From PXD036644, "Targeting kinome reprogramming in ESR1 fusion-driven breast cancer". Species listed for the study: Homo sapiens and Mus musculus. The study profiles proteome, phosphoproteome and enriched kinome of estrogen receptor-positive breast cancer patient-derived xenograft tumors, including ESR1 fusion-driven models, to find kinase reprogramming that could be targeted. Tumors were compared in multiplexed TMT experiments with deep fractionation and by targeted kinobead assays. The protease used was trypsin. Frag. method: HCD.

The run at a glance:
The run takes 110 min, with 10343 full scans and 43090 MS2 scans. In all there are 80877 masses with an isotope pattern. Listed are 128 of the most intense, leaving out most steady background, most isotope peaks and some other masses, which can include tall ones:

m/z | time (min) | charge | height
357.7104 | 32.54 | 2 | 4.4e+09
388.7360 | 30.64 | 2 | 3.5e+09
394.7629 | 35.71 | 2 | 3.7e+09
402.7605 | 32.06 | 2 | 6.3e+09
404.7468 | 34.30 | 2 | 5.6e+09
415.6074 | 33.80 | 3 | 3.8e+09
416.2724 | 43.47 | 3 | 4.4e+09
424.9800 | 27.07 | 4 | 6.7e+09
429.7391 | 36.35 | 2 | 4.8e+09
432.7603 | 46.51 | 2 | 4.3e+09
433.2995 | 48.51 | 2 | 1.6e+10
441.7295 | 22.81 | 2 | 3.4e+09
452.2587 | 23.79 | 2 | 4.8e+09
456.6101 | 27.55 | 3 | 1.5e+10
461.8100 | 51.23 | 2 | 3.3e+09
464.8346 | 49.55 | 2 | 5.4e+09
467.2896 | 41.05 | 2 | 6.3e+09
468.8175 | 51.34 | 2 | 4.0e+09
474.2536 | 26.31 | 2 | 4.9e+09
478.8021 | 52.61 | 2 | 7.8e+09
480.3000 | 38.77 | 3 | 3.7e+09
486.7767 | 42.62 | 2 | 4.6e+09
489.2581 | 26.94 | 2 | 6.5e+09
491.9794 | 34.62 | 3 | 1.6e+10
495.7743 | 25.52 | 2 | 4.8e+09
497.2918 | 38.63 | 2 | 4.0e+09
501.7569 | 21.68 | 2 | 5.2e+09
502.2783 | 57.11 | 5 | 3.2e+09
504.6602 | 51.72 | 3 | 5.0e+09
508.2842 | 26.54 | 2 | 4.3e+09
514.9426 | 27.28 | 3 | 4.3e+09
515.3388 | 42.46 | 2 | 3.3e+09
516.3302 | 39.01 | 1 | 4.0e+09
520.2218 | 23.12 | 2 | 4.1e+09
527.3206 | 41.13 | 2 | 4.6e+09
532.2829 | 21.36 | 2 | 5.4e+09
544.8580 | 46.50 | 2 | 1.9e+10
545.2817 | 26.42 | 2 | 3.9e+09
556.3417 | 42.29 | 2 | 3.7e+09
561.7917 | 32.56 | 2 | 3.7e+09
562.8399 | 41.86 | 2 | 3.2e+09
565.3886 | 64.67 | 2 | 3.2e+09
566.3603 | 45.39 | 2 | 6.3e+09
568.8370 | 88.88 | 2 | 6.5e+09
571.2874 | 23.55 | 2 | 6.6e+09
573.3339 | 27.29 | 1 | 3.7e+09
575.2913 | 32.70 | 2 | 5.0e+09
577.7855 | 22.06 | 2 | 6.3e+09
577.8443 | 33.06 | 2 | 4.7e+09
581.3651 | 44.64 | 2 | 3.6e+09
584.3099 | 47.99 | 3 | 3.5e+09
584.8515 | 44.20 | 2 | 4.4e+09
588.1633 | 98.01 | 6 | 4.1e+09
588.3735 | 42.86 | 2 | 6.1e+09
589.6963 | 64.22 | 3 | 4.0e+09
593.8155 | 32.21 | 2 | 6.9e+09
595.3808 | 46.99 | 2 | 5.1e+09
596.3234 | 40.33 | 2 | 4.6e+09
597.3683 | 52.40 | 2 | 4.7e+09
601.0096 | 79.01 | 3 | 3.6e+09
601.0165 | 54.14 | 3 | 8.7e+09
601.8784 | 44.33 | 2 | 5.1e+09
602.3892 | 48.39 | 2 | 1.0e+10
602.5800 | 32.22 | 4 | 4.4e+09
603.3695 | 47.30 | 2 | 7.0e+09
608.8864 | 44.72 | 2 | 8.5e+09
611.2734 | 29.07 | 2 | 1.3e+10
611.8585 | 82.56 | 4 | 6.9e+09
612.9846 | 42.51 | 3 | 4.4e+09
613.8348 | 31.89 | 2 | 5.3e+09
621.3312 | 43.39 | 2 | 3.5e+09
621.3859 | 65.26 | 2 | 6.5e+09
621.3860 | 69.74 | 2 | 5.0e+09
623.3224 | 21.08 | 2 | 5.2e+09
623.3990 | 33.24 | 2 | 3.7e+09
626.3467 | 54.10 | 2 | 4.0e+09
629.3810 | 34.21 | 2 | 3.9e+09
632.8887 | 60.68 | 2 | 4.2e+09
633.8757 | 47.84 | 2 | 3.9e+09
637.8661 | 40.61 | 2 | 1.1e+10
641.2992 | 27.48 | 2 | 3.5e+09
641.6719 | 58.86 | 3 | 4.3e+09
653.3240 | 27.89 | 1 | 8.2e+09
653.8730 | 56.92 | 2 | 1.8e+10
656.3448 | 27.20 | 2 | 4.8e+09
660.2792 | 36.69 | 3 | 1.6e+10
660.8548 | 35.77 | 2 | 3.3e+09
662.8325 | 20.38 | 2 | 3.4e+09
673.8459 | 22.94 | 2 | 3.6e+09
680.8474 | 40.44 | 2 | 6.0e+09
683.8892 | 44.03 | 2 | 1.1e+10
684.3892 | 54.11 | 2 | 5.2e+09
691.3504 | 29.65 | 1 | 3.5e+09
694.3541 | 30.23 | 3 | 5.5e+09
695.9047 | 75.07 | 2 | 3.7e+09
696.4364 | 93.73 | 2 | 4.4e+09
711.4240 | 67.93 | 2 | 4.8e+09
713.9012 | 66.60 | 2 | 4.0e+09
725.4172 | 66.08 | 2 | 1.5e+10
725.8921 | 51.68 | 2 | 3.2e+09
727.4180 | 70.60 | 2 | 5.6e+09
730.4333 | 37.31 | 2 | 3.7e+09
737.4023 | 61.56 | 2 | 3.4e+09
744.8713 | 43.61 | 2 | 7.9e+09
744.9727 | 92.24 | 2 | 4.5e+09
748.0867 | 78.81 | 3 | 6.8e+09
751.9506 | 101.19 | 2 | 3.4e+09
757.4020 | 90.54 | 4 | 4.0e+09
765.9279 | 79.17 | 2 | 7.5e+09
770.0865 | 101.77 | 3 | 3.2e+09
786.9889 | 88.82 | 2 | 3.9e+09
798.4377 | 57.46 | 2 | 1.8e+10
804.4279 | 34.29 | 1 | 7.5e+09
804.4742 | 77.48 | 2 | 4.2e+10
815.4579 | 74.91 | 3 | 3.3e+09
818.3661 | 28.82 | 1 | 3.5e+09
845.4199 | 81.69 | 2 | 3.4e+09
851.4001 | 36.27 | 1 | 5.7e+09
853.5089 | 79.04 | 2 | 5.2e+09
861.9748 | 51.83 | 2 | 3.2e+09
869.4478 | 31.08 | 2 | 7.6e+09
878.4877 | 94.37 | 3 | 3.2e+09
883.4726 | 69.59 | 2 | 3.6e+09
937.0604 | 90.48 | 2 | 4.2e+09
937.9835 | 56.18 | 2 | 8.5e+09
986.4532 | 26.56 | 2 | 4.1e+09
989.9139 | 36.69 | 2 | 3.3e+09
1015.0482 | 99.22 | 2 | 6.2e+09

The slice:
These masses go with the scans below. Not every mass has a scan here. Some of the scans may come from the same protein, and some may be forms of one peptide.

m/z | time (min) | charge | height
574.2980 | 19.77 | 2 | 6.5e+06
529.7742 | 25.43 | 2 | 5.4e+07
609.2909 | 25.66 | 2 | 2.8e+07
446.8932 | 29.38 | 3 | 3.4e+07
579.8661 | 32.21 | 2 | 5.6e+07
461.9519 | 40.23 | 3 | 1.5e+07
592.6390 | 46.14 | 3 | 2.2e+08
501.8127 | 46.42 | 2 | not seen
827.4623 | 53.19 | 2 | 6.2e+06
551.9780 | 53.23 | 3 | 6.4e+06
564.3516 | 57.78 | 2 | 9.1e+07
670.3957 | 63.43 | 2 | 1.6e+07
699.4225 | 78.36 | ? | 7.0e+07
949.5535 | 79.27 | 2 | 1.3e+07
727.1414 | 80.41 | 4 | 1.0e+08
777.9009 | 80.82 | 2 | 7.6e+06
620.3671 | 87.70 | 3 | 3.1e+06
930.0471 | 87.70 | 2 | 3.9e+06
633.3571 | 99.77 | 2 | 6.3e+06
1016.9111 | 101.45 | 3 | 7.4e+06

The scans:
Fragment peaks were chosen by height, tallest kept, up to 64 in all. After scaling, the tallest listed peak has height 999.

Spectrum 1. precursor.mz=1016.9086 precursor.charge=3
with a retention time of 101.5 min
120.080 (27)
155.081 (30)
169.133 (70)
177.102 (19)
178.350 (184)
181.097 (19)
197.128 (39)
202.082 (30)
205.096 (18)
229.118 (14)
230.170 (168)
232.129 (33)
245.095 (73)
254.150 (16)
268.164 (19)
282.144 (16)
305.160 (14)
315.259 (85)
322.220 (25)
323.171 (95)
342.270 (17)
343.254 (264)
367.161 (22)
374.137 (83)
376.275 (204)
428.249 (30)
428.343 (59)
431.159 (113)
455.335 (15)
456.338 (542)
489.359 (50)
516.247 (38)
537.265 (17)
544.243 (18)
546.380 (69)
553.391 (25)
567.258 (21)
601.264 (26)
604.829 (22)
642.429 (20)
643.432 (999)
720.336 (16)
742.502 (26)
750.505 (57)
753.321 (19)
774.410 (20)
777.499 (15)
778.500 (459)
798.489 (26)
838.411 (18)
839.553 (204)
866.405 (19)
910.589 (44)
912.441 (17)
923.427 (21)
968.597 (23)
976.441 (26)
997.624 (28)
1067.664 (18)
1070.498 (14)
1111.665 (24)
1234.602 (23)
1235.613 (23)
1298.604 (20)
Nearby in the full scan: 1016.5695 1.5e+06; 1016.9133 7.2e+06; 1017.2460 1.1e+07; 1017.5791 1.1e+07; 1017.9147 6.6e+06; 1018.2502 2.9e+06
Peptide call: (tmt)-IIPPQPM(ox)EGLGFLDALNSAPVPGIK(tmt), probability 0.99
Source protein: Serine/threonine-protein phosphatase 1 regulatory subunit 10 (PPP1R10, Q96QC0, Homo sapiens)
Fragment matches:
120.080 (27) "F immonium"
155.081 (30) "internal PG"
169.133 (70) "internal PV-CO"
177.102 (19) "internal GF-CO"
178.350 (184) "?"
181.097 (19) "?"
197.128 (39) "internal PV"
202.082 (30) "internal NS"
205.096 (18) "internal GF"
229.118 (14) "internal LD"
230.170 (168) "whole tag"
232.129 (33) "?"
245.095 (73) "internal PM(ox)"
254.150 (16) "internal VPG"
268.164 (19) "internal APV"
282.144 (16) "?"
305.160 (14) "?"
315.259 (85) "a1"
322.220 (25) "y4^2"
323.171 (95) "internal PPQ"
342.270 (17) "?"
343.254 (264) "b1"
367.161 (22) "?"
374.137 (83) "internal PM(ox)E"
376.275 (204) "y1"
428.249 (30) "?"
428.343 (59) "a2"
431.159 (113) "internal PM(ox)EG"
455.335 (15) "?"
456.338 (542) "b2"
489.359 (50) "y2"
516.247 (38) "?"
537.265 (17) "?"
544.243 (18) "internal PM(ox)EGL"
546.380 (69) "y3"
553.391 (25) "b3"
567.258 (21) "internal PPQPM(ox)"
601.264 (26) "internal PM(ox)EGLG"
604.829 (22) "?"
642.429 (20) "?"
643.432 (999) "y4"
720.336 (16) "?"
742.502 (26) "y5"
750.505 (57) "a5"
753.321 (19) "?"
774.410 (20) "?"
777.499 (15) "?"
778.500 (459) "b5"
798.489 (26) "?"
838.411 (18) "?"
839.553 (204) "y6"
866.405 (19) "?"
910.589 (44) "y7"
912.441 (17) "?"
923.427 (21) "?"
968.597 (23) "?"
976.441 (26) "?"
997.624 (28) "y8"
1067.664 (18) "?"
1070.498 (14) "?"
1111.665 (24) "y9"
1234.602 (23) "?"
1235.613 (23) "?"
1298.604 (20) "?"

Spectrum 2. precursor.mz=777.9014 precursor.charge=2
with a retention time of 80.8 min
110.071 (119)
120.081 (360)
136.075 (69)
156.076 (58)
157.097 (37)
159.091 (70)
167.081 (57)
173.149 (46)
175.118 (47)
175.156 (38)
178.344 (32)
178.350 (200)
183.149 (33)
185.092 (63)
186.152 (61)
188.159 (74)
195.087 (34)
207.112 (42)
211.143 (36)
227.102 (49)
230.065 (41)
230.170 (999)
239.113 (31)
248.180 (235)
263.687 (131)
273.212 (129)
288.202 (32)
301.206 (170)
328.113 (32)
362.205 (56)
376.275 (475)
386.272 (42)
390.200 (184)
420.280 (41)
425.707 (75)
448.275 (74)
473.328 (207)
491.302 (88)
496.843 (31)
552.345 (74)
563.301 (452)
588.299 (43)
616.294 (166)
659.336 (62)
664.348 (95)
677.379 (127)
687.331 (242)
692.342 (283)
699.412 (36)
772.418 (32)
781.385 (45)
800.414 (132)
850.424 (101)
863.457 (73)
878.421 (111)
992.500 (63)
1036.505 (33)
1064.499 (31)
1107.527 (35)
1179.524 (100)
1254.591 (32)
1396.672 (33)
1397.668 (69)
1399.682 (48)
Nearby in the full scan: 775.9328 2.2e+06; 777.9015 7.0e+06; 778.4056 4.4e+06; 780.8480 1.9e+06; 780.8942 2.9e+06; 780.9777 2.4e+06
Peptide call: (tmt)-AFDEWWDK(tmt), probability 0.99
Source protein: Histone-lysine N-methyltransferase SETD1B (SETD1B, Q9UPS6, Homo sapiens)
Fragment matches:
110.071 (119) "?"
120.081 (360) "F immonium"
136.075 (69) "?"
156.076 (58) "?"
157.097 (37) "?"
159.091 (70) "W immonium"
167.081 (57) "?"
173.149 (46) "?"
175.118 (47) "?"
175.156 (38) "?"
178.344 (32) "?"
178.350 (200) "?"
183.149 (33) "?"
185.092 (63) "?"
186.152 (61) "?"
188.159 (74) "?"
195.087 (34) "?"
207.112 (42) "?"
211.143 (36) "?"
227.102 (49) "?"
230.065 (41) "?"
230.170 (999) "whole tag"
239.113 (31) "?"
248.180 (235) "?"
263.687 (131) "?"
273.212 (129) "a1"
288.202 (32) "?"
301.206 (170) "b1"
328.113 (32) "?"
362.205 (56) "?"
376.275 (475) "y1"
386.272 (42) "?"
390.200 (184) "?"
420.280 (41) "a2"
425.707 (75) "?"
448.275 (74) "b2"
473.328 (207) "?"
491.302 (88) "y2"
496.843 (31) "?"
552.345 (74) "?"
563.301 (452) "b3"
588.299 (43) "?"
616.294 (166) "?"
659.336 (62) "?"
664.348 (95) "a4"
677.379 (127) "y3"
687.331 (242) "?"
692.342 (283) "b4"
699.412 (36) "?"
772.418 (32) "?"
781.385 (45) "?"
800.414 (132) "?"
850.424 (101) "a5"
863.457 (73) "y4"
878.421 (111) "b5"
992.500 (63) "y5"
1036.505 (33) "a6"
1064.499 (31) "b6"
1107.527 (35) "y6"
1179.524 (100) "b7"
1254.591 (32) "y7"
1396.672 (33) "?"
1397.668 (69) "?"
1399.682 (48) "?"

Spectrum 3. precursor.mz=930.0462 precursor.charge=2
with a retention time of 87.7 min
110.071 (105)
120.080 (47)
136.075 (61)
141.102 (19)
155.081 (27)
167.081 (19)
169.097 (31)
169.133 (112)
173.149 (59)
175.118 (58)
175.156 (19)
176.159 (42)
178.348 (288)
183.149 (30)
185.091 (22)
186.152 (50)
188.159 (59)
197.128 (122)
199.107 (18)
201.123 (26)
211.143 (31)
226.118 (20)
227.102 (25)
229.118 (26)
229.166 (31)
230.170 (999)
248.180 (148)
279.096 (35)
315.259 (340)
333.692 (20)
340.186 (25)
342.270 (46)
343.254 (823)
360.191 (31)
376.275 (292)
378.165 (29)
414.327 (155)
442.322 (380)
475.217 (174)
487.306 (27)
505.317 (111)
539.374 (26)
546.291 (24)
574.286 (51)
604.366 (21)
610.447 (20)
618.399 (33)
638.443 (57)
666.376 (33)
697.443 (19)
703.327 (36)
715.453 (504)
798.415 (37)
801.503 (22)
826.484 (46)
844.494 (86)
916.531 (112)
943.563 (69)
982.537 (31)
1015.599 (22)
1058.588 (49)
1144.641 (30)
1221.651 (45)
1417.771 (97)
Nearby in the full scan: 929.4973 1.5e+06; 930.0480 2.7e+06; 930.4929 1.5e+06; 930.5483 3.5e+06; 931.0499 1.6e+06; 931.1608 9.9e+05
Peptide call: (tmt)-LVPVYDVEPLEK(tmt), probability 0.99
Source protein: Pre-mRNA-processing-splicing factor 8 (PRPF8, Q6P2Q9, Homo sapiens)
Fragment matches:
110.071 (105) "?"
120.080 (47) "?"
136.075 (61) "Y immonium"
141.102 (19) "?"
155.081 (27) "?"
167.081 (19) "?"
169.097 (31) "?"
169.133 (112) "internal VP-CO"
173.149 (59) "?"
175.118 (58) "?"
175.156 (19) "?"
176.159 (42) "?"
178.348 (288) "?"
183.149 (30) "internal PL-CO"
185.091 (22) "?"
186.152 (50) "?"
188.159 (59) "?"
197.128 (122) "internal VP"
199.107 (18) "internal EP-CO"
201.123 (26) "internal VE-CO"
211.143 (31) "internal PL"
226.118 (20) "?"
227.102 (25) "internal EP"
229.118 (26) "internal VE"
229.166 (31) "?"
230.170 (999) "whole tag"
248.180 (148) "?"
279.096 (35) "internal YD"
315.259 (340) "a1"
333.692 (20) "?"
340.186 (25) "internal EPL"
342.270 (46) "?"
343.254 (823) "b1"
360.191 (31) "internal PVY"
376.275 (292) "y1"
378.165 (29) "internal VYD"
414.327 (155) "a2"
442.322 (380) "b2"
475.217 (174) "internal PVYD"
487.306 (27) "y2-H2O"
505.317 (111) "y2"
539.374 (26) "b3"
546.291 (24) "?"
574.286 (51) "internal PVYDV"
604.366 (21) "?"
610.447 (20) "a4"
618.399 (33) "y3"
638.443 (57) "b4"
666.376 (33) "?"
697.443 (19) "y4-H2O"
703.327 (36) "internal PVYDVE"
715.453 (504) "y4"
798.415 (37) "?"
801.503 (22) "b5"
826.484 (46) "y5-H2O"
844.494 (86) "y5"
916.531 (112) "b6"
943.563 (69) "y6"
982.537 (31) "?"
1015.599 (22) "b7"
1058.588 (49) "y7"
1144.641 (30) "b8"
1221.651 (45) "y8"
1417.771 (97) "y10"

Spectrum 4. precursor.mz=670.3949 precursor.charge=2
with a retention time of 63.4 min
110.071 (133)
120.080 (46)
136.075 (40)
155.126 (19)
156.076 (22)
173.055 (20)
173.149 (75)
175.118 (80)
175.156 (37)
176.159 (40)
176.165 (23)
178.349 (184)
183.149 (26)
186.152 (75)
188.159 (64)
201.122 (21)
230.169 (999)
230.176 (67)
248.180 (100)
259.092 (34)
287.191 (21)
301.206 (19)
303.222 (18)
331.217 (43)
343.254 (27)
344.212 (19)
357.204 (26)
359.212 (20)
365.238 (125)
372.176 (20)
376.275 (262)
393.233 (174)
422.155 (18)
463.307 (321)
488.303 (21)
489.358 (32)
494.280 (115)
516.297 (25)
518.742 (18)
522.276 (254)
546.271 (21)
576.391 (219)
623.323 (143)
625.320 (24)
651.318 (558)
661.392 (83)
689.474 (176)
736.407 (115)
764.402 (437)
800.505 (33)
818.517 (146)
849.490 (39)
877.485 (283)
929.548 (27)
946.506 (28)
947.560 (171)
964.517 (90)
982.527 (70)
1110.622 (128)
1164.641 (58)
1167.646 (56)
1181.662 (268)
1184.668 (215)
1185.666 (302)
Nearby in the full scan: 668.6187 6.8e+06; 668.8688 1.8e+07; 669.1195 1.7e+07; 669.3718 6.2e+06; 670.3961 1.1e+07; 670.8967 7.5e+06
Peptide call: (tmt)-YEELLSK(tmt), probability 0.99
Source protein: Cerebellar degeneration-related protein 2-like (CDR2L, Q86X02, Homo sapiens)
Fragment matches:
110.071 (133) "?"
120.080 (46) "?"
136.075 (40) "Y immonium"
155.126 (19) "?"
156.076 (22) "?"
173.055 (20) "?"
173.149 (75) "?"
175.118 (80) "?"
175.156 (37) "?"
176.159 (40) "?"
176.165 (23) "?"
178.349 (184) "?"
183.149 (26) "?"
186.152 (75) "?"
188.159 (64) "?"
201.122 (21) "internal LS"
230.169 (999) "whole tag"
230.176 (67) "?"
248.180 (100) "?"
259.092 (34) "internal EE"
287.191 (21) "?"
301.206 (19) "?"
303.222 (18) "?"
331.217 (43) "?"
343.254 (27) "?"
344.212 (19) "?"
357.204 (26) "?"
359.212 (20) "?"
365.238 (125) "a1"
372.176 (20) "internal EEL"
376.275 (262) "y1"
393.233 (174) "b1"
422.155 (18) "?"
463.307 (321) "y2"
488.303 (21) "?"
489.358 (32) "?"
494.280 (115) "a2"
516.297 (25) "?"
518.742 (18) "?"
522.276 (254) "b2"
546.271 (21) "?"
576.391 (219) "y3"
623.323 (143) "a3"
625.320 (24) "?"
651.318 (558) "b3"
661.392 (83) "prec-H2O^2"
689.474 (176) "y4"
736.407 (115) "a4"
764.402 (437) "b4"
800.505 (33) "y5-H2O"
818.517 (146) "y5"
849.490 (39) "a5"
877.485 (283) "b5"
929.548 (27) "y6-H2O"
946.506 (28) "b6-H2O"
947.560 (171) "y6"
964.517 (90) "b6"
982.527 (70) "?"
1110.622 (128) "?"
1164.641 (58) "?"
1167.646 (56) "?"
1181.662 (268) "?"
1184.668 (215) "?"
1185.666 (302) "?"

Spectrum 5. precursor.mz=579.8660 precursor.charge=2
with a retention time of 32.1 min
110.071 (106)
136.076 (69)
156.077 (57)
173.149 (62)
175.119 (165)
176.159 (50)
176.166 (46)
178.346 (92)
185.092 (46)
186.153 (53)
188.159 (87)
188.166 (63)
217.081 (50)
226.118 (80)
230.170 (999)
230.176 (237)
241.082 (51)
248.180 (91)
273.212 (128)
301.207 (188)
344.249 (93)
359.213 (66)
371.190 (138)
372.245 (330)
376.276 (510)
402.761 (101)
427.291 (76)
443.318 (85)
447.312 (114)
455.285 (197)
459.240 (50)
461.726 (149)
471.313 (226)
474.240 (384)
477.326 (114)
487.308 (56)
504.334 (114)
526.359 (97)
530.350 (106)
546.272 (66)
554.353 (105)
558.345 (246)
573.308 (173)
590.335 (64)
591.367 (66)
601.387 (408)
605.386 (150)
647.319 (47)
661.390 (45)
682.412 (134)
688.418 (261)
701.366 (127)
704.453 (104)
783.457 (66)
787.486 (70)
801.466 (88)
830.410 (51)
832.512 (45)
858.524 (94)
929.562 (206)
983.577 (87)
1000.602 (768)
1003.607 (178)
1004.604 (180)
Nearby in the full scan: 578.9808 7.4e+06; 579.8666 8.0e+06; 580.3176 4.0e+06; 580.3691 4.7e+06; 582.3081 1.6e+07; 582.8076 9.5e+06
Peptide call: (tmt)-AAVSPQK(tmt), probability 0.99
Source protein: Breast cancer metastasis-suppressor 1 (BRMS1, Q9HCU9, Homo sapiens)
Fragment matches:
110.071 (106) "?"
136.076 (69) "?"
156.077 (57) "?"
173.149 (62) "?"
175.119 (165) "?"
176.159 (50) "?"
176.166 (46) "?"
178.346 (92) "?"
185.092 (46) "?"
186.153 (53) "?"
188.159 (87) "?"
188.166 (63) "?"
217.081 (50) "?"
226.118 (80) "?"
230.170 (999) "whole tag"
230.176 (237) "?"
241.082 (51) "?"
248.180 (91) "?"
273.212 (128) "a1"
301.207 (188) "b1"
344.249 (93) "a2"
359.213 (66) "?"
371.190 (138) "?"
372.245 (330) "b2"
376.276 (510) "y1"
402.761 (101) "?"
427.291 (76) "?"
443.318 (85) "a3"
447.312 (114) "?"
455.285 (197) "?"
459.240 (50) "?"
461.726 (149) "?"
471.313 (226) "b3"
474.240 (384) "?"
477.326 (114) "?"
487.308 (56) "y2-NH3"
504.334 (114) "y2"
526.359 (97) "?"
530.350 (106) "a4"
546.272 (66) "?"
554.353 (105) "?"
558.345 (246) "b4"
573.308 (173) "?"
590.335 (64) "?"
591.367 (66) "?"
601.387 (408) "y3"
605.386 (150) "?"
647.319 (47) "?"
661.390 (45) "?"
682.412 (134) "?"
688.418 (261) "y4"
701.366 (127) "?"
704.453 (104) "?"
783.457 (66) "b6"
787.486 (70) "y5"
801.466 (88) "?"
830.410 (51) "?"
832.512 (45) "?"
858.524 (94) "y6"
929.562 (206) "?"
983.577 (87) "?"
1000.602 (768) "?"
1003.607 (178) "?"
1004.604 (180) "?"

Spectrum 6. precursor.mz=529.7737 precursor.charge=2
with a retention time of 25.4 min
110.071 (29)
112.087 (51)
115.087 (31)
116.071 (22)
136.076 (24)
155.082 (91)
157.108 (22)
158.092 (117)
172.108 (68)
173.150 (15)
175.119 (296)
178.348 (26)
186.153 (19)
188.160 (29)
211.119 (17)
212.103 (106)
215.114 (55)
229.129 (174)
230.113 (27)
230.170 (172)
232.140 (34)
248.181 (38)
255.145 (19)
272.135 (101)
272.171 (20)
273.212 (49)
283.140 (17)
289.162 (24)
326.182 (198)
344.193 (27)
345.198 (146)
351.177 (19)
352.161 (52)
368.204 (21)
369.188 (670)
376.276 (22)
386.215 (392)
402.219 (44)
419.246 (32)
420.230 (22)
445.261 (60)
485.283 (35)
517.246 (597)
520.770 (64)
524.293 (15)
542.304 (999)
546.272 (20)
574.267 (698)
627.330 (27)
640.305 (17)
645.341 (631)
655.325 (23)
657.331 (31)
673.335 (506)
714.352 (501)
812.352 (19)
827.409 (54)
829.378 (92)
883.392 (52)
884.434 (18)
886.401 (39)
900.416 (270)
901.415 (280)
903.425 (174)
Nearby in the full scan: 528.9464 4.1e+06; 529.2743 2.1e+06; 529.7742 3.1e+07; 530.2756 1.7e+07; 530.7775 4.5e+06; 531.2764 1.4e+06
Peptide call: (tmt)-DGDGVPGGR, probability 0.99
Source protein: Rho guanine nucleotide exchange factor 1 (Arhgef1, Q61210, Mus musculus)
Fragment matches:
110.071 (29) "?"
112.087 (51) "R-NH3 immonium"
115.087 (31) "?"
116.071 (22) "?"
136.076 (24) "?"
155.082 (91) "internal PG"
157.108 (22) "y1-H2O"
158.092 (117) "y1-NH3"
172.108 (68) "?"
173.150 (15) "?"
175.119 (296) "y1"
178.348 (26) "?"
186.153 (19) "?"
188.160 (29) "?"
211.119 (17) "?"
212.103 (106) "internal PGG"
215.114 (55) "y2-NH3"
229.129 (174) "?"
230.113 (27) "?"
230.170 (172) "whole tag"
232.140 (34) "y2"
248.181 (38) "?"
255.145 (19) "?"
272.135 (101) "y3-NH3"
272.171 (20) "?"
273.212 (49) "?"
283.140 (17) "?"
289.162 (24) "y3"
326.182 (198) "?"
344.193 (27) "?"
345.198 (146) "b1"
351.177 (19) "?"
352.161 (52) "?"
368.204 (21) "y4-H2O"
369.188 (670) "y4-NH3"
376.276 (22) "?"
386.215 (392) "y4"
402.219 (44) "b2"
419.246 (32) "?"
420.230 (22) "?"
445.261 (60) "?"
485.283 (35) "y5"
517.246 (597) "b3"
520.770 (64) "prec-H2O^2"
524.293 (15) "?"
542.304 (999) "y6"
546.272 (20) "a4"
574.267 (698) "b4"
627.330 (27) "?"
640.305 (17) "y7-NH3"
645.341 (631) "a5"
655.325 (23) "b5-H2O"
657.331 (31) "y7"
673.335 (506) "b5"
714.352 (501) "y8"
812.352 (19) "?"
827.409 (54) "b7"
829.378 (92) "?"
883.392 (52) "?"
884.434 (18) "b8"
886.401 (39) "?"
900.416 (270) "?"
901.415 (280) "?"
903.425 (174) "?"

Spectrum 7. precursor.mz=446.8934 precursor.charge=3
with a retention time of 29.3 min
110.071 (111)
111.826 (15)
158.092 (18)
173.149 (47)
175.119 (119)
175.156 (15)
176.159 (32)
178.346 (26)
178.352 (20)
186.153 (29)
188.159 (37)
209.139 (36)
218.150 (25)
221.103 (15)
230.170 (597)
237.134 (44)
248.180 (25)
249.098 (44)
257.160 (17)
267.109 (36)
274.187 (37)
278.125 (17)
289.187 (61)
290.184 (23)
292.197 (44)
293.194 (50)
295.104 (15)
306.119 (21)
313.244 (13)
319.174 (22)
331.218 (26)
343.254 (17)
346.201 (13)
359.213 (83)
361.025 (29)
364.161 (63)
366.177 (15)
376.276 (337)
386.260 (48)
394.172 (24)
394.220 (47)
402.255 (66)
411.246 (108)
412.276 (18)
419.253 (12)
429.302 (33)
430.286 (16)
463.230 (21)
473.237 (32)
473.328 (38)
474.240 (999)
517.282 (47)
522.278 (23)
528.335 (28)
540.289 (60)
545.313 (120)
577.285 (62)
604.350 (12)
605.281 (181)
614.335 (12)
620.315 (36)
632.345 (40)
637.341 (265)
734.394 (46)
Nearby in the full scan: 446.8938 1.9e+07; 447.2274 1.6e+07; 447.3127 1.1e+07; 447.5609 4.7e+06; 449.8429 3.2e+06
Peptide call: (tmt)-EDMPPEHVR, probability 0.99
Source protein: Pre-mRNA-processing-splicing factor 8 (PRPF8, Q6P2Q9, Homo sapiens)
Fragment matches:
110.071 (111) "H immonium"
111.826 (15) "?"
158.092 (18) "y1-NH3"
173.149 (47) "?"
175.119 (119) "y1"
175.156 (15) "?"
176.159 (32) "?"
178.346 (26) "?"
178.352 (20) "?"
186.153 (29) "?"
188.159 (37) "?"
209.139 (36) "internal HV-CO"
218.150 (25) "?"
221.103 (15) "?"
230.170 (597) "whole tag"
237.134 (44) "internal HV"
248.180 (25) "?"
249.098 (44) "internal EH-H2O"
257.160 (17) "y2-NH3"
267.109 (36) "internal EH"
274.187 (37) "y2"
278.125 (17) "?"
289.187 (61) "?"
290.184 (23) "?"
292.197 (44) "?"
293.194 (50) "?"
295.104 (15) "?"
306.119 (21) "?"
313.244 (13) "?"
319.174 (22) "y5^2"
331.218 (26) "a1"
343.254 (17) "?"
346.201 (13) "?"
359.213 (83) "b1"
361.025 (29) "?"
364.161 (63) "internal PEH"
366.177 (15) "internal EHV"
376.276 (337) "?"
386.260 (48) "?"
394.172 (24) "?"
394.220 (47) "y3-NH3"
402.255 (66) "?"
411.246 (108) "y3"
412.276 (18) "?"
419.253 (12) "?"
429.302 (33) "?"
430.286 (16) "?"
463.230 (21) "internal PEHV"
473.237 (32) "?"
473.328 (38) "?"
474.240 (999) "b2"
517.282 (47) "?"
522.278 (23) "y4-H2O"
528.335 (28) "?"
540.289 (60) "y4"
545.313 (120) "?"
577.285 (62) "a3"
604.350 (12) "?"
605.281 (181) "b3"
614.335 (12) "?"
620.315 (36) "y5-NH3"
632.345 (40) "?"
637.341 (265) "y5"
734.394 (46) "y6"

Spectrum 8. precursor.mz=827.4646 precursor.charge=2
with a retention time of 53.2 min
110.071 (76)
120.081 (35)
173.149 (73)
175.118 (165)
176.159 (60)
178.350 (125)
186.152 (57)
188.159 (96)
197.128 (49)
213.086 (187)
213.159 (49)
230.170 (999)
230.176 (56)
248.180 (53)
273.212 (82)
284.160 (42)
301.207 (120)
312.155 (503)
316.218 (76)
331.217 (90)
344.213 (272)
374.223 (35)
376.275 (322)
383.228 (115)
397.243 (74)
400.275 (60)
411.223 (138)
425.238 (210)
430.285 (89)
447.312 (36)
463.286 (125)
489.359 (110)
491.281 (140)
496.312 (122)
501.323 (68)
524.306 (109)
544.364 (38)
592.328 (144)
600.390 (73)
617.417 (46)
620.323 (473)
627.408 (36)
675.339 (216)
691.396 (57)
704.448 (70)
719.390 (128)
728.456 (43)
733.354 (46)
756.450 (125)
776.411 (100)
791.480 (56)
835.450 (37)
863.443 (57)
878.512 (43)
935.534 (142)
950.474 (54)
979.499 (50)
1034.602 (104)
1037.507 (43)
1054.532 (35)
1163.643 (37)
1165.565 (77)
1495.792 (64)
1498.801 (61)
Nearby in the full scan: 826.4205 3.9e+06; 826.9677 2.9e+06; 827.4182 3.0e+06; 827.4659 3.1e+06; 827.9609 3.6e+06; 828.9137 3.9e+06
Peptide call: (tmt)-NFEVGSSSQLK(tmt), probability 0.99
Source protein: Anamorsin (Ciapin1, Q8WTY4, Mus musculus)
Fragment matches:
110.071 (76) "?"
120.081 (35) "F immonium"
173.149 (73) "?"
175.118 (165) "?"
176.159 (60) "?"
178.350 (125) "?"
186.152 (57) "?"
188.159 (96) "?"
197.128 (49) "?"
213.086 (187) "?"
213.159 (49) "?"
230.170 (999) "whole tag"
230.176 (56) "?"
248.180 (53) "?"
273.212 (82) "?"
284.160 (42) "?"
301.207 (120) "?"
312.155 (503) "?"
316.218 (76) "a1"
331.217 (90) "?"
344.213 (272) "b1"
374.223 (35) "?"
376.275 (322) "y1"
383.228 (115) "?"
397.243 (74) "?"
400.275 (60) "?"
411.223 (138) "?"
425.238 (210) "?"
430.285 (89) "?"
447.312 (36) "?"
463.286 (125) "a2"
489.359 (110) "y2"
491.281 (140) "b2"
496.312 (122) "?"
501.323 (68) "?"
524.306 (109) "?"
544.364 (38) "?"
592.328 (144) "a3"
600.390 (73) "y3-NH3"
617.417 (46) "y3"
620.323 (473) "b3"
627.408 (36) "?"
675.339 (216) "?"
691.396 (57) "a4"
704.448 (70) "y4"
719.390 (128) "b4"
728.456 (43) "?"
733.354 (46) "?"
756.450 (125) "?"
776.411 (100) "b5"
791.480 (56) "y5"
835.450 (37) "a6"
863.443 (57) "b6"
878.512 (43) "y6"
935.534 (142) "y7"
950.474 (54) "b7"
979.499 (50) "?"
1034.602 (104) "y8"
1037.507 (43) "b8"
1054.532 (35) "?"
1163.643 (37) "y9"
1165.565 (77) "b9"
1495.792 (64) "?"
1498.801 (61) "?"

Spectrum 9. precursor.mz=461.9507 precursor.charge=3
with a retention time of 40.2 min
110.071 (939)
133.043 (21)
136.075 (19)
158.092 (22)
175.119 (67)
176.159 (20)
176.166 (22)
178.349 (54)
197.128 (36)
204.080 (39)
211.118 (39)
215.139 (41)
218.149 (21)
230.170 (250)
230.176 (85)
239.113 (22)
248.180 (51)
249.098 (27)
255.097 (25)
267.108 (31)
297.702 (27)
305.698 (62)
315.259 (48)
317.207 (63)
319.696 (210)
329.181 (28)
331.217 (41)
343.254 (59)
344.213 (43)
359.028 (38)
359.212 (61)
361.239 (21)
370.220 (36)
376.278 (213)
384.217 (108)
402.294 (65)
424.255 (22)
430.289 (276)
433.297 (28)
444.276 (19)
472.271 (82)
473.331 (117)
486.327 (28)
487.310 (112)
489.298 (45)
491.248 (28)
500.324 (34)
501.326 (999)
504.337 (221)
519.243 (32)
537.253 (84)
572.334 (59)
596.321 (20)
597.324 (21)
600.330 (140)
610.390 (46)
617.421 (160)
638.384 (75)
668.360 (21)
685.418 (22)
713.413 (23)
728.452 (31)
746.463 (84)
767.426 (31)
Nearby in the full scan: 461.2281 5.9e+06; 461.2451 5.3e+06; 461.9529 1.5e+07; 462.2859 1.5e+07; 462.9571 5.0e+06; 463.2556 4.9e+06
Peptide call: (tmt)-SLAHELQK(tmt), probability 0.99
Source protein: NACHT, LRR and PYD domains-containing protein 2 (NLRP2, Q9NX02, Homo sapiens)
Fragment matches:
110.071 (939) "H immonium"
133.043 (21) "?"
136.075 (19) "?"
158.092 (22) "?"
175.119 (67) "?"
176.159 (20) "?"
176.166 (22) "?"
178.349 (54) "?"
197.128 (36) "?"
204.080 (39) "?"
211.118 (39) "?"
215.139 (41) "?"
218.149 (21) "?"
230.170 (250) "whole tag"
230.176 (85) "?"
239.113 (22) "internal HE-CO"
248.180 (51) "?"
249.098 (27) "internal HE-H2O"
255.097 (25) "?"
267.108 (31) "internal HE"
297.702 (27) "?"
305.698 (62) "?"
315.259 (48) "?"
317.207 (63) "b1"
319.696 (210) "b4^2"
329.181 (28) "?"
331.217 (41) "?"
343.254 (59) "?"
344.213 (43) "?"
359.028 (38) "?"
359.212 (61) "?"
361.239 (21) "?"
370.220 (36) "?"
376.278 (213) "y1"
384.217 (108) "b5^2"
402.294 (65) "a2"
424.255 (22) "?"
430.289 (276) "b2"
433.297 (28) "?"
444.276 (19) "?"
472.271 (82) "?"
473.331 (117) "a3"
486.327 (28) "y2-H2O"
487.310 (112) "y2-NH3"
489.298 (45) "?"
491.248 (28) "?"
500.324 (34) "?"
501.326 (999) "b3"
504.337 (221) "y2"
519.243 (32) "?"
537.253 (84) "?"
572.334 (59) "?"
596.321 (20) "?"
597.324 (21) "?"
600.330 (140) "?"
610.390 (46) "a4"
617.421 (160) "y3"
638.384 (75) "b4"
668.360 (21) "?"
685.418 (22) "?"
713.413 (23) "?"
728.452 (31) "y4-H2O"
746.463 (84) "y4"
767.426 (31) "b5"

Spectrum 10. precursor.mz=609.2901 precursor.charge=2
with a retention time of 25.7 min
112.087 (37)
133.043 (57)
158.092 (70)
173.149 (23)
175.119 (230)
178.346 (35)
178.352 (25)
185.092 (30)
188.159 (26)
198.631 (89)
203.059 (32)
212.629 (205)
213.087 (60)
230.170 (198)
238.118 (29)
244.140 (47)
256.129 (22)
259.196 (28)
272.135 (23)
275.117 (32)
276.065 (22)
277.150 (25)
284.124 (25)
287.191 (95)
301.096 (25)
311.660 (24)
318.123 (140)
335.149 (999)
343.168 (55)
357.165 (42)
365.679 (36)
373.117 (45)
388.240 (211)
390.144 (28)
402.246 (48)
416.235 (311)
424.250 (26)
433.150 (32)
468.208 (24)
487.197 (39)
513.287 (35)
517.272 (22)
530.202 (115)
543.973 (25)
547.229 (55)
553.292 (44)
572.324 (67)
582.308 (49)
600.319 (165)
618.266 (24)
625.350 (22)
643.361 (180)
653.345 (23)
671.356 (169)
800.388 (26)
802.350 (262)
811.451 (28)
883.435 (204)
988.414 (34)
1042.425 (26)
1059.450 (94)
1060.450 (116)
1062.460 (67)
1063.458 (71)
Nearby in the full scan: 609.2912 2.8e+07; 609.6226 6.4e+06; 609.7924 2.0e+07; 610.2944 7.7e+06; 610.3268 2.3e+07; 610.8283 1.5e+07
Peptide call: (tmt)-GEPSAPDC(cam)R, probability 0.99
Source protein: Rho guanine nucleotide exchange factor 1 (Arhgef1, Q61210, Mus musculus)
Fragment matches:
112.087 (37) "R-NH3 immonium"
133.043 (57) "C(cam) immonium"
158.092 (70) "y1-NH3"
173.149 (23) "?"
175.119 (230) "y1"
178.346 (35) "?"
178.352 (25) "?"
185.092 (30) "internal PS"
188.159 (26) "?"
198.631 (89) "?"
203.059 (32) "?"
212.629 (205) "?"
213.087 (60) "internal PD"
230.170 (198) "whole tag"
238.118 (29) "internal PSA-H2O"
244.140 (47) "?"
256.129 (22) "internal PSA"
259.196 (28) "a1"
272.135 (23) "?"
275.117 (32) "?"
276.065 (22) "internal DC(cam)"
277.150 (25) "?"
284.124 (25) "internal APD"
287.191 (95) "b1"
301.096 (25) "?"
311.660 (24) "?"
318.123 (140) "y2-NH3"
335.149 (999) "y2"
343.168 (55) "?"
357.165 (42) "?"
365.679 (36) "?"
373.117 (45) "internal PDC(cam)"
388.240 (211) "a2"
390.144 (28) "?"
402.246 (48) "?"
416.235 (311) "b2"
424.250 (26) "?"
433.150 (32) "y3-NH3"
468.208 (24) "internal PSAPD"
487.197 (39) "?"
513.287 (35) "b3"
517.272 (22) "?"
530.202 (115) "y4-NH3"
543.973 (25) "?"
547.229 (55) "y4"
553.292 (44) "?"
572.324 (67) "a4"
582.308 (49) "b4-H2O"
600.319 (165) "b4"
618.266 (24) "y5"
625.350 (22) "?"
643.361 (180) "a5"
653.345 (23) "b5-H2O"
671.356 (169) "b5"
800.388 (26) "?"
802.350 (262) "y7"
811.451 (28) "?"
883.435 (204) "b7"
988.414 (34) "?"
1042.425 (26) "?"
1059.450 (94) "?"
1060.450 (116) "?"
1062.460 (67) "?"
1063.458 (71) "?"

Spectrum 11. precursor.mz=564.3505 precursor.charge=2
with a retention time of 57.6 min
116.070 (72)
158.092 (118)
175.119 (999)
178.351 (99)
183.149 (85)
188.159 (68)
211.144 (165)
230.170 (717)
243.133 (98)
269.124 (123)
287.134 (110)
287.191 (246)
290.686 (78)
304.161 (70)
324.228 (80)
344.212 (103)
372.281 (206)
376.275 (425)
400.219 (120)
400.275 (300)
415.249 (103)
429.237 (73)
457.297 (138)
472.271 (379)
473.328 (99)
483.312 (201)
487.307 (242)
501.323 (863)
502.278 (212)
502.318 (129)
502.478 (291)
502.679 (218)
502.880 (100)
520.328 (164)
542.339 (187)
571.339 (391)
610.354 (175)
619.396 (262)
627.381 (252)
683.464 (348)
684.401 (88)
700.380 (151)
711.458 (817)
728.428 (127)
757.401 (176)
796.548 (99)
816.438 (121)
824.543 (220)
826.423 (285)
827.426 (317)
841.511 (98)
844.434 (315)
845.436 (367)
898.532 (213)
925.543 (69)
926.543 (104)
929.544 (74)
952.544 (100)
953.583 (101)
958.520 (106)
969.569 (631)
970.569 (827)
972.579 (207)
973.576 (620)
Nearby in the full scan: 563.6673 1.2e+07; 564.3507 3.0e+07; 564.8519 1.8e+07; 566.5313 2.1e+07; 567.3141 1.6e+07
Peptide call: (tmt)-GITPLLER, probability 0.99
Source protein: Pre-mRNA-processing-splicing factor 8 (PRPF8, Q6P2Q9, Homo sapiens)
Fragment matches:
116.070 (72) "?"
158.092 (118) "y1-NH3"
175.119 (999) "y1"
178.351 (99) "?"
183.149 (85) "?"
188.159 (68) "?"
211.144 (165) "?"
230.170 (717) "whole tag"
243.133 (98) "?"
269.124 (123) "?"
287.134 (110) "y2-NH3"
287.191 (246) "b1"
290.686 (78) "?"
304.161 (70) "y2"
324.228 (80) "internal PLL"
344.212 (103) "?"
372.281 (206) "a2"
376.275 (425) "?"
400.219 (120) "y3-NH3"
400.275 (300) "b2"
415.249 (103) "?"
429.237 (73) "?"
457.297 (138) "?"
472.271 (379) "?"
473.328 (99) "a3"
483.312 (201) "b3-H2O"
487.307 (242) "?"
501.323 (863) "b3"
502.278 (212) "?"
502.318 (129) "?"
502.478 (291) "?"
502.679 (218) "?"
502.880 (100) "?"
520.328 (164) "?"
542.339 (187) "?"
571.339 (391) "?"
610.354 (175) "y5-NH3"
619.396 (262) "?"
627.381 (252) "y5"
683.464 (348) "a5"
684.401 (88) "?"
700.380 (151) "?"
711.458 (817) "b5"
728.428 (127) "y6"
757.401 (176) "?"
796.548 (99) "a6"
816.438 (121) "?"
824.543 (220) "b6"
826.423 (285) "?"
827.426 (317) "?"
841.511 (98) "y7"
844.434 (315) "?"
845.436 (367) "?"
898.532 (213) "?"
925.543 (69) "?"
926.543 (104) "?"
929.544 (74) "?"
952.544 (100) "?"
953.583 (101) "b7"
958.520 (106) "?"
969.569 (631) "?"
970.569 (827) "?"
972.579 (207) "?"
973.576 (620) "?"

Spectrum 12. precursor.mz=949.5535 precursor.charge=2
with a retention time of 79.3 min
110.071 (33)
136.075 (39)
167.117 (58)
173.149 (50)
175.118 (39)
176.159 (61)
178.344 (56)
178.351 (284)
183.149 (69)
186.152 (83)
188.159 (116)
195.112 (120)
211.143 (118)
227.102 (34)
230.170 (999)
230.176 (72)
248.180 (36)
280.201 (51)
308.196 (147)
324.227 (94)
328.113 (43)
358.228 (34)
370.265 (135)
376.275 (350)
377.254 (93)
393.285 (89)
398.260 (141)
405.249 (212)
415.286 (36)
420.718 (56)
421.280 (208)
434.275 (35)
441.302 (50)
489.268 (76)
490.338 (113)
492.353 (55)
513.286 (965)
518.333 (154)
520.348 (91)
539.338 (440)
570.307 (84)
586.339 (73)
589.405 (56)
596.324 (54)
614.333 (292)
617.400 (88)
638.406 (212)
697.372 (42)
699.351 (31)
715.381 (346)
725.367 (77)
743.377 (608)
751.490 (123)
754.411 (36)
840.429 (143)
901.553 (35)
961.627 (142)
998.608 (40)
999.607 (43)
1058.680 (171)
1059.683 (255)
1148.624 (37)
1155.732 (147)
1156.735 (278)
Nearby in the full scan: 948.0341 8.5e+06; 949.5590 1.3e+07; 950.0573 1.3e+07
Peptide call: (tmt)-PADTEPPPLLVYK(tmt), probability 0.99
Source protein: Pre-mRNA-processing-splicing factor 8 (PRPF8, Q6P2Q9, Homo sapiens)
Fragment matches:
110.071 (33) "?"
136.075 (39) "Y immonium"
167.117 (58) "internal PP-CO"
173.149 (50) "?"
175.118 (39) "?"
176.159 (61) "?"
178.344 (56) "?"
178.351 (284) "?"
183.149 (69) "internal PL-CO"
186.152 (83) "?"
188.159 (116) "?"
195.112 (120) "internal PP"
211.143 (118) "internal PL"
227.102 (34) "internal EP"
230.170 (999) "whole tag"
230.176 (72) "?"
248.180 (36) "?"
280.201 (51) "?"
308.196 (147) "internal PPL"
324.227 (94) "internal PLL"
328.113 (43) "?"
358.228 (34) "?"
370.265 (135) "a2"
376.275 (350) "y1"
377.254 (93) "?"
393.285 (89) "?"
398.260 (141) "b2"
405.249 (212) "internal PPPL"
415.286 (36) "?"
420.718 (56) "?"
421.280 (208) "internal PPLL"
434.275 (35) "?"
441.302 (50) "?"
489.268 (76) "?"
490.338 (113) "?"
492.353 (55) "?"
513.286 (965) "b3"
518.333 (154) "internal PPPLL"
520.348 (91) "internal PPLLV"
539.338 (440) "y2"
570.307 (84) "?"
586.339 (73) "a4"
589.405 (56) "?"
596.324 (54) "b4-H2O"
614.333 (292) "b4"
617.400 (88) "internal PPPLLV"
638.406 (212) "y3"
697.372 (42) "?"
699.351 (31) "?"
715.381 (346) "a5"
725.367 (77) "b5-H2O"
743.377 (608) "b5"
751.490 (123) "y4"
754.411 (36) "?"
840.429 (143) "b6"
901.553 (35) "?"
961.627 (142) "y6"
998.608 (40) "?"
999.607 (43) "?"
1058.680 (171) "y7"
1059.683 (255) "?"
1148.624 (37) "?"
1155.732 (147) "y8"
1156.735 (278) "?"

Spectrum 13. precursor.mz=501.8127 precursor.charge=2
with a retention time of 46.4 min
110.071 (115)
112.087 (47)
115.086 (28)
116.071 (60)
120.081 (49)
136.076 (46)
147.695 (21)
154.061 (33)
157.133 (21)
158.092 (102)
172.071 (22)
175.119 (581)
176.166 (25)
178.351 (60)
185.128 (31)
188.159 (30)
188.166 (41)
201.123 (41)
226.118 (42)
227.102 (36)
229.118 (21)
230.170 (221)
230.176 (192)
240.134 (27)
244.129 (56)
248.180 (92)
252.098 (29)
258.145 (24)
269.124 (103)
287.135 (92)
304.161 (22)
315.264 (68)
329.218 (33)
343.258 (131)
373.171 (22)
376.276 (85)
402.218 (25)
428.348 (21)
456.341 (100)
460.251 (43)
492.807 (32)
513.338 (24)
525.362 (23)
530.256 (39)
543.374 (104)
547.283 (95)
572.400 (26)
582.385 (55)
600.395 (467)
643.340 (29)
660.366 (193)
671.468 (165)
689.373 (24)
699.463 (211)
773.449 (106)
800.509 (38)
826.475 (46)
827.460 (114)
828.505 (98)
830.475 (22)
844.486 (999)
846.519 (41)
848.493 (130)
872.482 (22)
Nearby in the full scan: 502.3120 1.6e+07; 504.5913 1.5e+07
Peptide call: (tmt)-LLSGVER, probability 0.90
Source protein: NACHT, LRR and PYD domains-containing protein 2 (NLRP2, Q9NX02, Homo sapiens)
Fragment matches:
110.071 (115) "?"
112.087 (47) "R-NH3 immonium"
115.086 (28) "?"
116.071 (60) "?"
120.081 (49) "?"
136.076 (46) "?"
147.695 (21) "?"
154.061 (33) "?"
157.133 (21) "?"
158.092 (102) "y1-NH3"
172.071 (22) "?"
175.119 (581) "y1"
176.166 (25) "?"
178.351 (60) "?"
185.128 (31) "?"
188.159 (30) "?"
188.166 (41) "?"
201.123 (41) "internal LS"
226.118 (42) "internal SGV-H2O"
227.102 (36) "?"
229.118 (21) "internal VE"
230.170 (221) "whole tag"
230.176 (192) "?"
240.134 (27) "internal LSG-H2O"
244.129 (56) "internal SGV"
248.180 (92) "?"
252.098 (29) "?"
258.145 (24) "internal LSG"
269.124 (103) "?"
287.135 (92) "y2-NH3"
304.161 (22) "y2"
315.264 (68) "a1"
329.218 (33) "?"
343.258 (131) "b1"
373.171 (22) "internal SGVE"
376.276 (85) "?"
402.218 (25) "?"
428.348 (21) "a2"
456.341 (100) "b2"
460.251 (43) "y4"
492.807 (32) "prec-H2O^2"
513.338 (24) "?"
525.362 (23) "b3-H2O"
530.256 (39) "y5-NH3"
543.374 (104) "b3"
547.283 (95) "y5"
572.400 (26) "a4"
582.385 (55) "b4-H2O"
600.395 (467) "b4"
643.340 (29) "y6-NH3"
660.366 (193) "y6"
671.468 (165) "a5"
689.373 (24) "?"
699.463 (211) "b5"
773.449 (106) "?"
800.509 (38) "a6"
826.475 (46) "?"
827.460 (114) "?"
828.505 (98) "b6"
830.475 (22) "?"
844.486 (999) "?"
846.519 (41) "?"
848.493 (130) "?"
872.482 (22) "?"

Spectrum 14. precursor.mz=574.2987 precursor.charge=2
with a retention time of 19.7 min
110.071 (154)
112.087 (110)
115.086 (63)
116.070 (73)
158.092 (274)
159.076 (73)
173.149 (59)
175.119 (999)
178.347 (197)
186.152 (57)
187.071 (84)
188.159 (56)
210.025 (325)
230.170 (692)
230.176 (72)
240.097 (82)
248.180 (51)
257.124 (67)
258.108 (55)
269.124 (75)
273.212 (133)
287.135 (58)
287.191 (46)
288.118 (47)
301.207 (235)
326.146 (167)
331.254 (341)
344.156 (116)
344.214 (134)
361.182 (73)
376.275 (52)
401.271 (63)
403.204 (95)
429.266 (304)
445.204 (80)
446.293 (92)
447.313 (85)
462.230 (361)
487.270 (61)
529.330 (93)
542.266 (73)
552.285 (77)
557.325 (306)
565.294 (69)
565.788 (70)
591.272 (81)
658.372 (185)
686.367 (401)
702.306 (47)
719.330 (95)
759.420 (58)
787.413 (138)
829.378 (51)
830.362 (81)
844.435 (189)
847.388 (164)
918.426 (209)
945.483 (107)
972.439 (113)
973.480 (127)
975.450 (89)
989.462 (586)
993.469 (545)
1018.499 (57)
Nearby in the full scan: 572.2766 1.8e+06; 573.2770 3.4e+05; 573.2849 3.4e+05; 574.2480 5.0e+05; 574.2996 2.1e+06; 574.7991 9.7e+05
Peptide call: (tmt)-AQQETGER, probability 0.99
Source protein: Ankyrin repeat and LEM domain-containing protein 2 (ANKLE2, Q86XL3, Homo sapiens)
Fragment matches:
110.071 (154) "?"
112.087 (110) "R-NH3 immonium"
115.086 (63) "?"
116.070 (73) "?"
158.092 (274) "y1-NH3"
159.076 (73) "internal TG"
173.149 (59) "?"
175.119 (999) "y1"
178.347 (197) "?"
186.152 (57) "?"
187.071 (84) "internal GE"
188.159 (56) "?"
210.025 (325) "?"
230.170 (692) "whole tag"
230.176 (72) "?"
240.097 (82) "internal QE-H2O"
248.180 (51) "?"
257.124 (67) "internal QQ"
258.108 (55) "internal QE"
269.124 (75) "?"
273.212 (133) "a1"
287.135 (58) "y2-NH3"
287.191 (46) "?"
288.118 (47) "internal ETG"
301.207 (235) "b1"
326.146 (167) "?"
331.254 (341) "?"
344.156 (116) "y3-NH3"
344.214 (134) "?"
361.182 (73) "y3"
376.275 (52) "?"
401.271 (63) "a2"
403.204 (95) "?"
429.266 (304) "b2"
445.204 (80) "y4-NH3"
446.293 (92) "?"
447.313 (85) "?"
462.230 (361) "y4"
487.270 (61) "?"
529.330 (93) "a3"
542.266 (73) "?"
552.285 (77) "?"
557.325 (306) "b3"
565.294 (69) "prec-H2O^2"
565.788 (70) "prec-NH3^2"
591.272 (81) "y5"
658.372 (185) "a4"
686.367 (401) "b4"
702.306 (47) "y6-NH3"
719.330 (95) "y6"
759.420 (58) "a5"
787.413 (138) "b5"
829.378 (51) "y7-H2O"
830.362 (81) "y7-NH3"
844.435 (189) "b6"
847.388 (164) "y7"
918.426 (209) "?"
945.483 (107) "a7"
972.439 (113) "?"
973.480 (127) "b7"
975.450 (89) "?"
989.462 (586) "?"
993.469 (545) "?"
1018.499 (57) "?"

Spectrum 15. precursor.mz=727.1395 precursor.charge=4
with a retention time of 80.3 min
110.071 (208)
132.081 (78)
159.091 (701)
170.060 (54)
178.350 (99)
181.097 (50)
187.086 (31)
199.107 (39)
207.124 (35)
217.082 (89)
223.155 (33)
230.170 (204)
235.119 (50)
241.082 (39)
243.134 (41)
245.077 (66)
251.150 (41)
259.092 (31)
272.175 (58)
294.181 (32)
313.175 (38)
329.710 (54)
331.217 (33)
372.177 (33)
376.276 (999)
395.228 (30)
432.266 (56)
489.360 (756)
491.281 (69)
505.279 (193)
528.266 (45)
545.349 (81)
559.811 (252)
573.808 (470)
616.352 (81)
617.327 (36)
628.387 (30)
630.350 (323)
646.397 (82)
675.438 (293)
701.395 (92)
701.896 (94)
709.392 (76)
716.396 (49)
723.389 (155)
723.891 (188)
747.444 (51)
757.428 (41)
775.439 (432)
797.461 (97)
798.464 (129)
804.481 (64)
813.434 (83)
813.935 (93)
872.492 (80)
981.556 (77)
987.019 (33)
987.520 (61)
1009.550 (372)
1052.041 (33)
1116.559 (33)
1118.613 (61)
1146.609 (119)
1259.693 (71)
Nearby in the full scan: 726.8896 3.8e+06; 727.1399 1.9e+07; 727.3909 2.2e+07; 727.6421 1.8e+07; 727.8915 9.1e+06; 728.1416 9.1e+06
Peptide call: (tmt)-TTITEPHHIWPTLTDEEWIK(tmt), probability 0.99
Source protein: Pre-mRNA-processing-splicing factor 8 (PRPF8, Q6P2Q9, Homo sapiens)
Fragment matches:
110.071 (208) "H immonium"
132.081 (78) "?"
159.091 (701) "W immonium"
170.060 (54) "?"
178.350 (99) "?"
181.097 (50) "internal PT-H2O"
187.086 (31) "?"
199.107 (39) "internal PT"
207.124 (35) "internal PH-CO"
217.082 (89) "internal TD"
223.155 (33) "internal HI-CO"
230.170 (204) "whole tag"
235.119 (50) "internal PH"
241.082 (39) "internal EE-H2O"
243.134 (41) "?"
245.077 (66) "internal DE"
251.150 (41) "internal HI"
259.092 (31) "internal EE"
272.175 (58) "?"
294.181 (32) "?"
313.175 (38) "?"
329.710 (54) "y3-NH3^2"
331.217 (33) "b1"
372.177 (33) "internal PHH"
376.276 (999) "y1"
395.228 (30) "?"
432.266 (56) "b2"
489.360 (756) "y2"
491.281 (69) "?"
505.279 (193) "b7^2"
528.266 (45) "internal PTLTD"
545.349 (81) "b3"
559.811 (252) "?"
573.808 (470) "b8^2"
616.352 (81) "?"
617.327 (36) "?"
628.387 (30) "b4-H2O"
630.350 (323) "b9^2"
646.397 (82) "b4"
675.438 (293) "y3"
701.395 (92) "?"
701.896 (94) "?"
709.392 (76) "?"
716.396 (49) "?"
723.389 (155) "b10^2"
723.891 (188) "b10^2 13C"
747.444 (51) "a5"
757.428 (41) "b5-H2O"
775.439 (432) "b5"
797.461 (97) "?"
798.464 (129) "?"
804.481 (64) "y4"
813.434 (83) "b12-H2O^2"
813.935 (93) "b12-H2O^2 13C"
872.492 (80) "b6"
981.556 (77) "a7"
987.019 (33) "b15^2"
987.520 (61) "b15^2 13C"
1009.550 (372) "b7"
1052.041 (33) "?"
1116.559 (33) "?"
1118.613 (61) "a8"
1146.609 (119) "b8"
1259.693 (71) "b9"

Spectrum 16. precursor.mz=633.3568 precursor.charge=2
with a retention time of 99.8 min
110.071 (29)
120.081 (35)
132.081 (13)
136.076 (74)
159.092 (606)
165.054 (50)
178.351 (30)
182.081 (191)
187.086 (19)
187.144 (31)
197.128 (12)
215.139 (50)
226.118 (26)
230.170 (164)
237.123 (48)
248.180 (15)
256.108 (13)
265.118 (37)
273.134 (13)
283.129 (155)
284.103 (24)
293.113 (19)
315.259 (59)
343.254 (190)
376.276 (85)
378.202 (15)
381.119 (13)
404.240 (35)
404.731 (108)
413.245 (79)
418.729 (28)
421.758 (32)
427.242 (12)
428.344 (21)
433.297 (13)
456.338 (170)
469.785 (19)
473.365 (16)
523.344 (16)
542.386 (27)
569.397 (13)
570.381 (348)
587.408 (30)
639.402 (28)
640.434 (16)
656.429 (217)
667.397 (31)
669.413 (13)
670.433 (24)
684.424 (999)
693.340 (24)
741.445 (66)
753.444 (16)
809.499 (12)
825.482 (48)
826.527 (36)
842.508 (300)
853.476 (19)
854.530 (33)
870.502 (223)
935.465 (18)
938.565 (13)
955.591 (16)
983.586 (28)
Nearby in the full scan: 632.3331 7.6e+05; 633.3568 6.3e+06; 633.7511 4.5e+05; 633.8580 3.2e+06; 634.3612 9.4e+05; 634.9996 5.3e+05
Peptide call: (tmt)-LLNNWLTY, probability 0.99
Source protein: Serine/threonine-protein phosphatase 1 regulatory subunit 10 (PPP1R10, Q96QC0, Homo sapiens)
Fragment matches:
110.071 (29) "?"
120.081 (35) "?"
132.081 (13) "?"
136.076 (74) "Y immonium"
159.092 (606) "W immonium"
165.054 (50) "?"
178.351 (30) "?"
182.081 (191) "y1"
187.086 (19) "?"
187.144 (31) "internal LT-CO"
197.128 (12) "internal LT-H2O"
215.139 (50) "internal LT"
226.118 (26) "?"
230.170 (164) "whole tag"
237.123 (48) "?"
248.180 (15) "?"
256.108 (13) "?"
265.118 (37) "y2-H2O"
273.134 (13) "?"
283.129 (155) "y2"
284.103 (24) "?"
293.113 (19) "?"
315.259 (59) "a1"
343.254 (190) "b1"
376.276 (85) "?"
378.202 (15) "y3-H2O"
381.119 (13) "?"
404.240 (35) "?"
404.731 (108) "?"
413.245 (79) "?"
418.729 (28) "?"
421.758 (32) "?"
427.242 (12) "?"
428.344 (21) "a2"
433.297 (13) "?"
456.338 (170) "b2"
469.785 (19) "?"
473.365 (16) "?"
523.344 (16) "?"
542.386 (27) "a3"
569.397 (13) "?"
570.381 (348) "b3"
587.408 (30) "?"
639.402 (28) "?"
640.434 (16) "?"
656.429 (217) "a4"
667.397 (31) "b4-NH3"
669.413 (13) "?"
670.433 (24) "?"
684.424 (999) "b4"
693.340 (24) "?"
741.445 (66) "?"
753.444 (16) "?"
809.499 (12) "?"
825.482 (48) "?"
826.527 (36) "?"
842.508 (300) "a5"
853.476 (19) "b5-NH3"
854.530 (33) "?"
870.502 (223) "b5"
935.465 (18) "?"
938.565 (13) "?"
955.591 (16) "a6"
983.586 (28) "b6"

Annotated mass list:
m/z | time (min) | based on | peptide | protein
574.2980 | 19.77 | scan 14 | (tmt)-AQQETGER | ANKLE2
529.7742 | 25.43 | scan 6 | (tmt)-DGDGVPGGR | Arhgef1
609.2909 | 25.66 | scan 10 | (tmt)-GEPSAPDC(cam)R | Arhgef1
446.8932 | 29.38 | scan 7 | (tmt)-EDMPPEHVR | PRPF8
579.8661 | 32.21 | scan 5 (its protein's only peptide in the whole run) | (tmt)-AAVSPQK(tmt) | BRMS1 (rests on one peptide)
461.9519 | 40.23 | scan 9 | (tmt)-SLAHELQK(tmt) | NLRP2
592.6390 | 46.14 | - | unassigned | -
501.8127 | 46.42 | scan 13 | (tmt)-LLSGVER | NLRP2
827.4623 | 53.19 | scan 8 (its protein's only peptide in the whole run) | (tmt)-NFEVGSSSQLK(tmt) | Ciapin1 (rests on one peptide)
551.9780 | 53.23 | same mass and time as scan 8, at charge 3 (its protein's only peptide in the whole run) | (tmt)-NFEVGSSSQLK(tmt) | Ciapin1 (rests on one peptide)
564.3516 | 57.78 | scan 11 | (tmt)-GITPLLER | PRPF8
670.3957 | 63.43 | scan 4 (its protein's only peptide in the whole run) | (tmt)-YEELLSK(tmt) | CDR2L (rests on one peptide)
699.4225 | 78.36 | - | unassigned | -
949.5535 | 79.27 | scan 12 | (tmt)-PADTEPPPLLVYK(tmt) | PRPF8
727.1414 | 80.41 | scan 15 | (tmt)-TTITEPHHIWPTLTDEEWIK(tmt) | PRPF8
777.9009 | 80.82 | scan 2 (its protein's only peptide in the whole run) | (tmt)-AFDEWWDK(tmt) | SETD1B (rests on one peptide)
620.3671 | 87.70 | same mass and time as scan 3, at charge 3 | (tmt)-LVPVYDVEPLEK(tmt) | PRPF8
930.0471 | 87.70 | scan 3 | (tmt)-LVPVYDVEPLEK(tmt) | PRPF8
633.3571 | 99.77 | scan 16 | (tmt)-LLNNWLTY | PPP1R10
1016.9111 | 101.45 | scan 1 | (tmt)-IIPPQPM(ox)EGLGFLDALNSAPVPGIK(tmt) | PPP1R10

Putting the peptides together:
- Scans 1 and 16: 2 peptides of Serine/threonine-protein phosphatase 1 regulatory subunit 10 (PPP1R10, Q96QC0, Homo sapiens). These scans cover residues 74-81 and 280-304 of its 940 residues.
- Scans 3, 7, 11, 12 and 15: 5 peptides of Pre-mRNA-processing-splicing factor 8 (PRPF8, Q6P2Q9, Homo sapiens). These scans cover residues 59-67, 643-650, 905-916, 942-954 and 1959-1978 of its 2335 residues.
- Scans 6 and 10: 2 peptides of Rho guanine nucleotide exchange factor 1 (Arhgef1, Q61210, Mus musculus). These scans cover residues 275-283 and 851-859 of its 920 residues.
- Scans 9 and 13: 2 peptides of NACHT, LRR and PYD domains-containing protein 2 (NLRP2, Q9NX02, Homo sapiens). These scans cover residues 34-41 and 538-544 of its 1062 residues.